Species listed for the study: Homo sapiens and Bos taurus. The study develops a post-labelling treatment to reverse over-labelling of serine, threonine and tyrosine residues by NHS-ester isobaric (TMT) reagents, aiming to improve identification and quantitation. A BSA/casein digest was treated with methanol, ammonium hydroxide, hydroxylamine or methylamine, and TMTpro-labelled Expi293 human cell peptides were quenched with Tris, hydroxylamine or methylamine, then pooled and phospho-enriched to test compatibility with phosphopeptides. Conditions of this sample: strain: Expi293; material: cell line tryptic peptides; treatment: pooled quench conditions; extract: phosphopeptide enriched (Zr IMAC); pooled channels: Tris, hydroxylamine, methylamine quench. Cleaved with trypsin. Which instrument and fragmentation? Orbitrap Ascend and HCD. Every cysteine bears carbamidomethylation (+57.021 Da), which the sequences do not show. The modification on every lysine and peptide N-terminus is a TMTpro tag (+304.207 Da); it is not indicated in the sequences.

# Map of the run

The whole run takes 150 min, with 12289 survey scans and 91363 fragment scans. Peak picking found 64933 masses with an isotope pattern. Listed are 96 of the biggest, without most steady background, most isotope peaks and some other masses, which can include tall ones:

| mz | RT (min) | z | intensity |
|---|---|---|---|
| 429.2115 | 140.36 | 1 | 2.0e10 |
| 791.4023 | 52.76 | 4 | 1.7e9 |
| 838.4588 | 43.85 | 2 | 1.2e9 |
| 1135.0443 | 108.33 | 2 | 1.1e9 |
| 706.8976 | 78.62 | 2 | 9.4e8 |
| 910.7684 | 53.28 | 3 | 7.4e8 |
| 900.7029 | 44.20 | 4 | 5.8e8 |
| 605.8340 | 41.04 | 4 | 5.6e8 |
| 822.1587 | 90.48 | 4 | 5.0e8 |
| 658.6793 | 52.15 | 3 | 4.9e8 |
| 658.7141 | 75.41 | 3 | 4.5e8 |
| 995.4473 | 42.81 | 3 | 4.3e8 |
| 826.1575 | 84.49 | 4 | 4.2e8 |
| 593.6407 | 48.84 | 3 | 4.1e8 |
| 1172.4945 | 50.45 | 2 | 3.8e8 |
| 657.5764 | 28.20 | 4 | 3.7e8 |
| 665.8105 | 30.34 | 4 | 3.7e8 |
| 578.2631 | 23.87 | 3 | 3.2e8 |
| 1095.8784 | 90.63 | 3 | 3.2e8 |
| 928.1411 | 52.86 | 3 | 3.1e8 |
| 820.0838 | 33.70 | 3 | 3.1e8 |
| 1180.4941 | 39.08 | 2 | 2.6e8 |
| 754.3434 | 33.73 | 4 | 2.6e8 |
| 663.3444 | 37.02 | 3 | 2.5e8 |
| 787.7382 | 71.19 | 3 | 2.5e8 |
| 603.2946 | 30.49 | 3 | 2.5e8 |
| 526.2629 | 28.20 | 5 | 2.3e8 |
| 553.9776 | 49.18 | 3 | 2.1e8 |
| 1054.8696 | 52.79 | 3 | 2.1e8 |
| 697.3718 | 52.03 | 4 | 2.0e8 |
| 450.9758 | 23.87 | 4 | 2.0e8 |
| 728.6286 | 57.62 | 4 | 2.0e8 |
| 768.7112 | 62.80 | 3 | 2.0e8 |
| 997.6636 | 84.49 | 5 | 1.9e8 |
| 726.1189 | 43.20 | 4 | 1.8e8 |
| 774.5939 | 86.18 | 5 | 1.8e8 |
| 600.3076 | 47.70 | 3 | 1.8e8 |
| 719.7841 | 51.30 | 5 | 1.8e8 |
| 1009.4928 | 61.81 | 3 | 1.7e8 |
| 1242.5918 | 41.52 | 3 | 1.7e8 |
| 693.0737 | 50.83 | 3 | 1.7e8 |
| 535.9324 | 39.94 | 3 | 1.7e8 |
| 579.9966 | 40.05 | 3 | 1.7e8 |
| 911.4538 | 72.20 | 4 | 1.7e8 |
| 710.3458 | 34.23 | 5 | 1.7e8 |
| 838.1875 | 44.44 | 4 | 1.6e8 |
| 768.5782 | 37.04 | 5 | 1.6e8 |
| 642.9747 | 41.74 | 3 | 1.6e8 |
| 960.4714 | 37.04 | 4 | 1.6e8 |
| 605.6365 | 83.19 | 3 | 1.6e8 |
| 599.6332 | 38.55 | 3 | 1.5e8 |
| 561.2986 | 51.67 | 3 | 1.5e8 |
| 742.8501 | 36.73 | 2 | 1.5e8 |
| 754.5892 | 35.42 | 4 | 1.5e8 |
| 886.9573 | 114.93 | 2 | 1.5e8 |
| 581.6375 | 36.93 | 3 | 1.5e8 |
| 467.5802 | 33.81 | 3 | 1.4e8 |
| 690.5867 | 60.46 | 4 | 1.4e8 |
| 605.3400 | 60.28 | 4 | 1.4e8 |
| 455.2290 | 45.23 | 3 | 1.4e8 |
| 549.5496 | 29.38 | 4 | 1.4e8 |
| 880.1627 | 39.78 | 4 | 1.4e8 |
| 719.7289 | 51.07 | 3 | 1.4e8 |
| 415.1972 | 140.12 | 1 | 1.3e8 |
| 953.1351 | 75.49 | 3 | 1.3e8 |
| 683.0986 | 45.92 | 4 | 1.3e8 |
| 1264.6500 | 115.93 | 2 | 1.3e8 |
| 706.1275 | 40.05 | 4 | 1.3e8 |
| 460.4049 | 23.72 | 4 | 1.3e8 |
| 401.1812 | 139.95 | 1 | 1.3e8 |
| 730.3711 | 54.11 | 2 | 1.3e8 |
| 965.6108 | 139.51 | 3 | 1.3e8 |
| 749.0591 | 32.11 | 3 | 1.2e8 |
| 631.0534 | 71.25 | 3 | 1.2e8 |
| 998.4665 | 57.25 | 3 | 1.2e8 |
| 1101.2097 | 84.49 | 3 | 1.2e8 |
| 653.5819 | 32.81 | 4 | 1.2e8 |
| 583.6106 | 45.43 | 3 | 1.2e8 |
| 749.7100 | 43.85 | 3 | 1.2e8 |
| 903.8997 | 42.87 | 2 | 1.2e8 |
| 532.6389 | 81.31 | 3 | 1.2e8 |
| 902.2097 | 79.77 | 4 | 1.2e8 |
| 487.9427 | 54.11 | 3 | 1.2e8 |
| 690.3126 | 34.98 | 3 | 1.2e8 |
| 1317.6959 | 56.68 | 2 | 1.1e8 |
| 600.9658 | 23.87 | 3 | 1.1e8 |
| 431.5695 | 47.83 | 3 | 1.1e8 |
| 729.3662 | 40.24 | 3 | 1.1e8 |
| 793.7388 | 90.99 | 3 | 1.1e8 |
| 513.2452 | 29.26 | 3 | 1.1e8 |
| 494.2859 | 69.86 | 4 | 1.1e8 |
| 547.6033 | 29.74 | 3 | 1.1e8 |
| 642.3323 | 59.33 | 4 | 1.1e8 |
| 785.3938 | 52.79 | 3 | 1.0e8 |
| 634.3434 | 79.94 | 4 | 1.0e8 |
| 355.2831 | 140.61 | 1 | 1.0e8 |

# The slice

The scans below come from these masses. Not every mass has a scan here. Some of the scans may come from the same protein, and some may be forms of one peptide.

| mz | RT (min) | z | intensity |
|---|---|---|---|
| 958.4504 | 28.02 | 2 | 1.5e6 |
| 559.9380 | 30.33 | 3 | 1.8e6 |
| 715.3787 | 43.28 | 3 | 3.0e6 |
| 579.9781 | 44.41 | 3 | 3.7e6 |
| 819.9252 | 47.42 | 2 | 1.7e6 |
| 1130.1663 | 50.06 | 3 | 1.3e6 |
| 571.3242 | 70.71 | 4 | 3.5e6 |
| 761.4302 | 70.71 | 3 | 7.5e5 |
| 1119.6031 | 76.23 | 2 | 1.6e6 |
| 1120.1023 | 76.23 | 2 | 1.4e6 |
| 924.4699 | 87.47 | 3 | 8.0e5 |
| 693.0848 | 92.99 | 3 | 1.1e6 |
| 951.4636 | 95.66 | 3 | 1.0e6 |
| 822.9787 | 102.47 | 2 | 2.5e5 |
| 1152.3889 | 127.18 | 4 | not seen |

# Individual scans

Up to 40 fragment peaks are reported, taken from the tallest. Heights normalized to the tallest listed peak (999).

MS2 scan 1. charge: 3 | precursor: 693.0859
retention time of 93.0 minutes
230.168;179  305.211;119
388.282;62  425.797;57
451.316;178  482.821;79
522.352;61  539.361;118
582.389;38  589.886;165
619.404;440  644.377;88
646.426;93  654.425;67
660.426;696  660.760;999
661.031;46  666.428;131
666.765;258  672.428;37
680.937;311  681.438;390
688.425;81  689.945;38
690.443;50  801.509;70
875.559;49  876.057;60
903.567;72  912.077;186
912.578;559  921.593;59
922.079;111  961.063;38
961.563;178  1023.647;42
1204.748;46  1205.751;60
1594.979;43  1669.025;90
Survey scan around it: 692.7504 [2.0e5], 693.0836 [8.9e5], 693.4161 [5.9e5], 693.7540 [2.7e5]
First choice: KLNLTLS(ph)PAK
Confidence: high, 99%
From: CASP8-associated protein 2 (CASP8AP2, Q9UKL3)
Fragment annotation: 451.316: y1, 522.352: y2, 619.404: y3, 425.797: b2++, 482.821: b3++, 539.361: b4++, 589.886: b5++, 646.426: b6++, 688.425: y4-H3PO4, 801.509: y5-H3PO4, 680.937: b7-H3PO4++, 660.426: parent-H3PO4+++, 305.211: tag ion, 660.760: parent-H3PO4+++ isotope, 681.438: b7-H3PO4++ isotope

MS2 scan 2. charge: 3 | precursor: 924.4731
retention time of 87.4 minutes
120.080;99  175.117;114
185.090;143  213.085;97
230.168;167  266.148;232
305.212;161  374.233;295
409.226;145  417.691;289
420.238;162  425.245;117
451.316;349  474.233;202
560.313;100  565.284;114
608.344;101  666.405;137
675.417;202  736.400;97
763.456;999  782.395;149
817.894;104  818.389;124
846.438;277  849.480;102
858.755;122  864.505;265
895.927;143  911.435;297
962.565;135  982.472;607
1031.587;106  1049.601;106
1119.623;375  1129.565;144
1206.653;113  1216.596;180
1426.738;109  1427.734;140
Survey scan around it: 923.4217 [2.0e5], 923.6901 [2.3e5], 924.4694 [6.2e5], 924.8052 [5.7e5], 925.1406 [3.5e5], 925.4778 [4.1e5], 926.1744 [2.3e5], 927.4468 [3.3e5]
First choice: S(ph)PHQLLSPSSFSPSATPSQK
Confidence: high, 99%
From: DNA polymerase alpha subunit B (POLA2, Q14181)
Fragment annotation: 451.316: y1, 666.405: y3, 763.456: y4, 864.505: y5, 1119.623: y8, 560.313: y8++, 1206.653: y9, 417.691: b4++, 474.233: b5++, 608.344: b3-H3PO4, 736.400: b4-H3PO4, 849.480: b5-H3PO4, 425.245: b5-H3PO4++, 962.565: b6-H3PO4, 1049.601: b7-H3PO4, 1129.565: b7-H2O, 565.284: b7-H2O++, 817.894: b12-H2O++, 818.389: b12-NH3++, 185.090: internal-SP, 120.080: imm. F, 305.212: tag ion

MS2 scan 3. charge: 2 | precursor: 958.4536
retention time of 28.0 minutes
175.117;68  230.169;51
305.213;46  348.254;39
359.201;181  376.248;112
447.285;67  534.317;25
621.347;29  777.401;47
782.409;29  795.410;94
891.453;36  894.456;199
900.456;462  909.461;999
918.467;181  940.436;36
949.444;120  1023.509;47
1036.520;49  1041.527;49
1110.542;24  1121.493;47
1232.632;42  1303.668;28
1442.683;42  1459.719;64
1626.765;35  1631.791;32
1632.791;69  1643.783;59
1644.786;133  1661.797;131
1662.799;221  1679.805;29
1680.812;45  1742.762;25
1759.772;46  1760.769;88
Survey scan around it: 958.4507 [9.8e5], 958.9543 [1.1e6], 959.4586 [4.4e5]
First choice: AASSSSPGSPVASS(ph)PSR
Confidence: fairly high, 90%
Alternatives: AASSSSPGSPVAS(ph)SPSR, very low, 10%
The fragments leave the site open.
From: Golgi-specific brefeldin A-resistance guanine nucleotide exchange factor 1 (GBF1, Q92538)
Fragment annotation (best match): 175.117: y1, 359.201: y3, 1121.493: y11, 376.248: b1, 447.285: b2, 534.317: b3, 621.347: b4, 795.410: b6, 1036.520: b9, 1232.632: b11, 1303.668: b12, 782.409: y8-H3PO4, 1023.509: y11-H3PO4, 1110.542: y12-H3PO4, 1442.683: y16-H3PO4, 777.401: b6-H2O, 1459.719: b14-H3PO4, 348.254: a1, 909.461: parent-H3PO4++, 949.444: parent-H2O++, 305.213: tag ion

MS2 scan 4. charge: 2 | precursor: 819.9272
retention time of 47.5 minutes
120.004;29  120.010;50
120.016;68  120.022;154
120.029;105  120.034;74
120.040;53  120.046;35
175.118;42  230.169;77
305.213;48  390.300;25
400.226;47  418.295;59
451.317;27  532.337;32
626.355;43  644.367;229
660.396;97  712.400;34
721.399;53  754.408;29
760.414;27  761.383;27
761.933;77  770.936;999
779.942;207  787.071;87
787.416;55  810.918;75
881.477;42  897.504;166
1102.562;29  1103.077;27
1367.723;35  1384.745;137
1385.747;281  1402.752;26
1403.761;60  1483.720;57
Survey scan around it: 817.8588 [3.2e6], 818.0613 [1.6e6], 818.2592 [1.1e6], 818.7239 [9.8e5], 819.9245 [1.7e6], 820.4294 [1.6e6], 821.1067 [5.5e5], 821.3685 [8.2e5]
First choice: LNQPGT(ph)PTRTAV
Confidence: fairly high, 90%
From: Dual specificity mitogen-activated protein kinase kinase 2 (MAP2K2, P36507)
Fragment annotation: 644.367: y6, 418.295: b1, 532.337: b2, 660.396: b3, 761.383: b11++, 626.355: y6-H2O, 881.477: y9-H3PO4, 897.504: b6-H3PO4, 712.400: b11-H3PO4++, 390.300: a1, 770.936: parent-H3PO4++, 810.918: parent-H2O++, 305.213: tag ion

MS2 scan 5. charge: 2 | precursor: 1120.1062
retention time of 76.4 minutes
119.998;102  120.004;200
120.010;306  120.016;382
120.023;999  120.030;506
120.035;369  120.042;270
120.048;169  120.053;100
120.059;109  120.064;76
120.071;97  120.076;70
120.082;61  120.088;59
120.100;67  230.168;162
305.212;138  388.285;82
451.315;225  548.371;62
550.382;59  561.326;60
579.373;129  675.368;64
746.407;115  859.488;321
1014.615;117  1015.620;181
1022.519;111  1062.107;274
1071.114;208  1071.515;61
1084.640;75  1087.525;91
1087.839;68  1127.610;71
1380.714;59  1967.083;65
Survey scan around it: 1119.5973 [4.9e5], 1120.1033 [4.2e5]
First choice: GGAAGGALPTS(ph)PGPALGAK isolated at M+1
Confidence: medium, 75%
Alternatives: GGAAGGALPT(ph)SPGPALGAK isolated at M+1, very low, 15%
The fragments leave the site open.
From: Inactive phospholipase C-like protein 2 (PLCL2, Q9UPR0)
Fragment annotation (best match): 451.315: y1, 579.373: y3, 1014.615: y8, 561.326: b4, 675.368: b6, 746.407: b7, 859.488: b8, 305.212: tag ion, 1015.620: y8 isotope

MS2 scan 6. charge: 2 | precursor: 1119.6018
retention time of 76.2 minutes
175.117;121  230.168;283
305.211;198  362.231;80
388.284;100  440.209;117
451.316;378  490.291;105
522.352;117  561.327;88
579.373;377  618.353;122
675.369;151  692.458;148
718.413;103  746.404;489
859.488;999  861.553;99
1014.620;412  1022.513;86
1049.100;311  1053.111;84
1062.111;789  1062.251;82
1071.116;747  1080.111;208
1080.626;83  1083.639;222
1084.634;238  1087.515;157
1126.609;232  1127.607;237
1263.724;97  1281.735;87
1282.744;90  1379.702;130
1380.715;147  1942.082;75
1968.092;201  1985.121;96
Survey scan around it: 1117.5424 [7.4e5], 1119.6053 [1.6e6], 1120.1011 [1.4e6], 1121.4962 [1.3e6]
First choice: GGAAGGALPTS(ph)PGPALGAK
Confidence: high, 98%
From: Inactive phospholipase C-like protein 2 (PLCL2, Q9UPR0)
Fragment annotation: 451.316: y1, 522.352: y2, 579.373: y3, 692.458: y4, 1014.620: y8, 1379.702: y11, 362.231: b1, 490.291: b3, 561.327: b4, 618.353: b5, 675.369: b6, 746.404: b7, 859.488: b8, 1083.639: y9-H3PO4, 1281.735: y11-H3PO4, 1126.609: b11-H3PO4, 718.413: a7, 305.211: tag ion, 1084.634: y9-H3PO4 isotope, 1127.607: b11-H3PO4 isotope, 1282.744: y11-H3PO4 isotope, 1380.715: y11 isotope

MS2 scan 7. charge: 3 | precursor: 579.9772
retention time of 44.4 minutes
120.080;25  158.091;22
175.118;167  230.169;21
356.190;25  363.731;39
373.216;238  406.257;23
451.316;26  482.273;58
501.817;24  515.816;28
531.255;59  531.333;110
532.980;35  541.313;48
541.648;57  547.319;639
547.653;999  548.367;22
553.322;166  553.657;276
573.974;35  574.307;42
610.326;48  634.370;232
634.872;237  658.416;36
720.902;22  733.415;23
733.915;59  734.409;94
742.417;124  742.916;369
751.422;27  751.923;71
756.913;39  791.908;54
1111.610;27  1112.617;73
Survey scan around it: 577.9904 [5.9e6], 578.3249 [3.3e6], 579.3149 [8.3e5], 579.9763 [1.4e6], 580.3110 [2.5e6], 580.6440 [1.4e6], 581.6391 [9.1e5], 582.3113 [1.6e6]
First choice: TLRLNQPGT(ph)PTR
Confidence: fairly high, 90%
From: Dual specificity mitogen-activated protein kinase kinase 2 (MAP2K2, P36507)
Fragment annotation: 175.118: y1, 373.216: y3, 406.257: b1, 515.816: b6++, 158.091: y1-NH3, 356.190: y3-NH3, 610.326: y6-H3PO4, 658.416: b3-NH3, 634.370: b9-H3PO4++, 733.415: b11-H3PO4++, 547.319: parent-H3PO4+++, 573.974: parent-H2O+++, 574.307: parent-NH3+++, 547.653: parent-H3PO4+++ isotope, 634.872: b9-H3PO4++ isotope

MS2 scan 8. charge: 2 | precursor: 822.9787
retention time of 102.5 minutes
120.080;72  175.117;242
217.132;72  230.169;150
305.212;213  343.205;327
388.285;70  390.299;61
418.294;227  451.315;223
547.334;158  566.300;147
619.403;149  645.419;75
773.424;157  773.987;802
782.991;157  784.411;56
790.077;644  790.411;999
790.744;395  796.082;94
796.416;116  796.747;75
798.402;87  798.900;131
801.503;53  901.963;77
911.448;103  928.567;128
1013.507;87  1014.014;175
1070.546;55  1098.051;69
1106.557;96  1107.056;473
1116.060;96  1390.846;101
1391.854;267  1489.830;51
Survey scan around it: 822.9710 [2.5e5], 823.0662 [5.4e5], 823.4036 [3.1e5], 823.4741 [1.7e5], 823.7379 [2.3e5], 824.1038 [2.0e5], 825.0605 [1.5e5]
First choice: LNLTLS(ph)PAK
Confidence: fairly high, 95%
From: CASP8-associated protein 2 (CASP8AP2, Q9UKL3)
Fragment annotation: 451.315: y1, 619.403: y3, 418.294: b1, 645.419: b3, 801.503: y5-H3PO4, 928.567: b6-H3PO4, 390.299: a1, 773.987: parent-H3PO4++, 305.212: tag ion

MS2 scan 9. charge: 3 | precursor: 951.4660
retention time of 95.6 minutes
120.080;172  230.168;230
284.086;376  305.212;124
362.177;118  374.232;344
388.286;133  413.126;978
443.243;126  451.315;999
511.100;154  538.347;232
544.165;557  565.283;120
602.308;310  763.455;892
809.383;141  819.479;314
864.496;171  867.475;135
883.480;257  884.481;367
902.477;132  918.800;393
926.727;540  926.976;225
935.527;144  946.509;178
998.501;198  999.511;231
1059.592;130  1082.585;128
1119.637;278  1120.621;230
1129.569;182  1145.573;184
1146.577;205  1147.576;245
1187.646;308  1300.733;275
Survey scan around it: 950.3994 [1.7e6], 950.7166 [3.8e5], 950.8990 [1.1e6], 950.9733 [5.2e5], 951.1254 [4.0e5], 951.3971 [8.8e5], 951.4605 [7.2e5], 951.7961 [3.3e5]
First choice: S(ph)PHQLLS(ph)PSSFSPSATPSQK isolated at M+1
Confidence: medium, 65%
From: DNA polymerase alpha subunit B (POLA2, Q14181), if the peptide is right
Fragment annotation: 451.315: y1, 763.455: y4, 864.496: y5, 1119.637: y8, 1129.569: b7-H3PO4, 565.283: b7-H3PO4++, 120.080: imm. F, 305.212: tag ion

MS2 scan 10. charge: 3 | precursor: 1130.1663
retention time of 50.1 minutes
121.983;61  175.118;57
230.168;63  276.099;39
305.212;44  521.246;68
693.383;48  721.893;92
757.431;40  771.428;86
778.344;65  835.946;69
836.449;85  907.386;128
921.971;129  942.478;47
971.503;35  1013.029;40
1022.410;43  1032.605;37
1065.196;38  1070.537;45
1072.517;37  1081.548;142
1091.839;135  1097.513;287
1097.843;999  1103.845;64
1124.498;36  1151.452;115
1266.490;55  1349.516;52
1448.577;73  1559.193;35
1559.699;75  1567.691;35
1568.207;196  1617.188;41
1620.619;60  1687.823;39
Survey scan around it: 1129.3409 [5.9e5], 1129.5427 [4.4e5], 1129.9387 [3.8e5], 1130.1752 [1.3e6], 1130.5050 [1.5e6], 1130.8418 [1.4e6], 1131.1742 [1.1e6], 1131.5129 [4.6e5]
First choice: KLSSNCSGVEGDVT(ph)DEDEGAEMSQR
Confidence: high, 99%
From: Inactive phospholipase C-like protein 2 (PLCL2, Q9UPR0)
Fragment annotation: 175.118: y1, 521.246: y4, 778.344: y7, 907.386: y8, 1022.410: y9, 1151.452: y10, 1266.490: y11, 693.383: b7++, 721.893: b8++, 771.428: b9++, 835.946: b10++, 921.971: b12++, 971.503: b13++, 1349.516: y12-H3PO4, 1448.577: y13-H3PO4, 1620.619: y15-H3PO4, 1013.029: b14-H3PO4++, 1070.537: b15-H3PO4++, 1097.513: parent-H3PO4+++, 1124.498: parent-NH3+++, 305.212: tag ion, 836.449: b10++ isotope, 1097.843: parent-H3PO4+++ isotope

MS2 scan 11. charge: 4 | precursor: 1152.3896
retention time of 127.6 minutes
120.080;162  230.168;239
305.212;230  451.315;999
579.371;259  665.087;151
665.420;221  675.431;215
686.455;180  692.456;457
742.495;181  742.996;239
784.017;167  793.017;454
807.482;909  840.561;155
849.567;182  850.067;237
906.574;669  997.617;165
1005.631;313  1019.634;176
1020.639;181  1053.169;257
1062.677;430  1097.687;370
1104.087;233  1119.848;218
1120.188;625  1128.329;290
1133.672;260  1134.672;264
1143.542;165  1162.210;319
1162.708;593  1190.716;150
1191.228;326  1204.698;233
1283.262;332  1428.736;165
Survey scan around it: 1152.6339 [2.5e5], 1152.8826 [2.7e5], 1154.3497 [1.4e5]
First choice: RKPVLPALTINPTIAEGPS(ph)PTSEGASEANLVDLQK
Confidence: low, 50%
Alternatives: RKPVLPALTINPTIAEGPSPTS(ph)EGASEANLVDLQK, very low, 15%; RKPVLPALTINPTIAEGPSPTSEGAS(ph)EANLVDLQK, very low, 15%; RKPVLPALTINPTIAEGPSPT(ph)SEGASEANLVDLQK, very low, 5%
The fragments leave the site open.
From: Dual specificity mitogen-activated protein kinase kinase 2 (MAP2K2, P36507)
Fragment annotation (best match): 451.315: y1, 579.371: y2, 692.456: y3, 807.482: y4, 1019.634: y6, 1133.672: y7, 742.495: b8++, 793.017: b9++, 849.567: b10++, 906.574: b11++, 1005.631: b13++, 1097.687: b15++, 1162.210: b16++, 1190.716: b17++, 675.431: y3-NH3, 784.017: b9-H2O++, 840.561: b10-H2O++, 1053.169: b14-H2O++, 305.212: tag ion, 742.996: b8++ isotope, 850.067: b10++ isotope, 1020.639: y6 isotope, 1134.672: y7 isotope, 1162.708: b16++ isotope, 1191.228: b17++ isotope

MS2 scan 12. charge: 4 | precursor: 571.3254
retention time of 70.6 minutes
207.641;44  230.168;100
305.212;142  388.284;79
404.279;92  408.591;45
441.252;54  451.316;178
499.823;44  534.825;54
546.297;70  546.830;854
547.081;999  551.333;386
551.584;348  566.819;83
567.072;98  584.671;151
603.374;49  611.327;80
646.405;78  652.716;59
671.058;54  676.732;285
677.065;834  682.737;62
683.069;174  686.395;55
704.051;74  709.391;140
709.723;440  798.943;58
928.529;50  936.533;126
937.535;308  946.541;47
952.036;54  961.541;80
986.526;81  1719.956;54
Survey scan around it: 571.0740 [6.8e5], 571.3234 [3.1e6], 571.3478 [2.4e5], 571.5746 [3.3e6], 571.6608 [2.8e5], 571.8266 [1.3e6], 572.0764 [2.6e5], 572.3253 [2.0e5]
First choice: VLESLDRS(ph)KDK
Confidence: fairly high, 85%
Alternatives: VLES(ph)LDRSKDK, very low, 15%
The fragments leave the site open.
From: BRI3-binding protein (BRI3BP, Q8WY22)
Fragment annotation (best match): 451.316: y1, 499.823: y3++, 441.252: y5+++, 546.297: y8+++, 404.279: b1, 646.405: b3, 961.541: b6, 611.327: b10+++, 546.830: parent-H3PO4++++, 566.819: parent-H2O++++, 567.072: parent-NH3++++, 305.212: tag ion, 547.081: parent-H3PO4++++ isotope

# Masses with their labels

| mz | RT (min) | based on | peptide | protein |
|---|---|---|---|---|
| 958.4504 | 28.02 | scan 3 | AASSSSPGSPVASS(ph)PSR (site uncertain) | GBF1 |
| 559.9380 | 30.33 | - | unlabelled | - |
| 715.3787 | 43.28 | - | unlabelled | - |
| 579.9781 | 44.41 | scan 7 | TLRLNQPGT(ph)PTR | MAP2K2 |
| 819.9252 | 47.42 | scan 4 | LNQPGT(ph)PTRTAV | MAP2K2 |
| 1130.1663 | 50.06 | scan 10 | KLSSNCSGVEGDVT(ph)DEDEGAEMSQR | PLCL2 |
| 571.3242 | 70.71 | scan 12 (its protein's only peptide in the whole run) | VLESLDRS(ph)KDK (site uncertain) | BRI3BP (rests on one peptide) |
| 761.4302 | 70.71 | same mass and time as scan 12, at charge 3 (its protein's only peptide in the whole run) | VLESLDRS(ph)KDK (site uncertain) | BRI3BP (rests on one peptide) |
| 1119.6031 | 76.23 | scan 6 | GGAAGGALPTS(ph)PGPALGAK | PLCL2 |
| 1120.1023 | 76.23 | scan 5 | GGAAGGALPTS(ph)PGPALGAK isolated at M+1 (site uncertain) | PLCL2 |
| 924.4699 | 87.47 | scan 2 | S(ph)PHQLLSPSSFSPSATPSQK | POLA2 |
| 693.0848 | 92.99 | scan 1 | KLNLTLS(ph)PAK | CASP8AP2 |
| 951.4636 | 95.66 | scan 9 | S(ph)PHQLLS(ph)PSSFSPSATPSQK isolated at M+1 (uncertain) | POLA2, if the peptide is right |
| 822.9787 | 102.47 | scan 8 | LNLTLS(ph)PAK | CASP8AP2 |
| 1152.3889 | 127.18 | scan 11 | RKPVLPALTINPTIAEGPS(ph)PTSEGASEANLVDLQK (site uncertain) | MAP2K2 |

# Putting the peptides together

- Scans 1 and 8: 2 peptides of CASP8-associated protein 2 (CASP8AP2, Q9UKL3). These scans cover residues 561-570 of its 1982 residues.
- Scans 4, 7 and 11: 3 peptides of Dual specificity mitogen-activated protein kinase kinase 2 (MAP2K2, P36507). These scans cover residues 5-39 and 386-400 of its 400 residues.
- Scans 5, 6 and 10: 2 peptides of Inactive phospholipase C-like protein 2 (PLCL2, Q9UPR0). These scans cover residues 7-25 and 571-595 of its 1127 residues.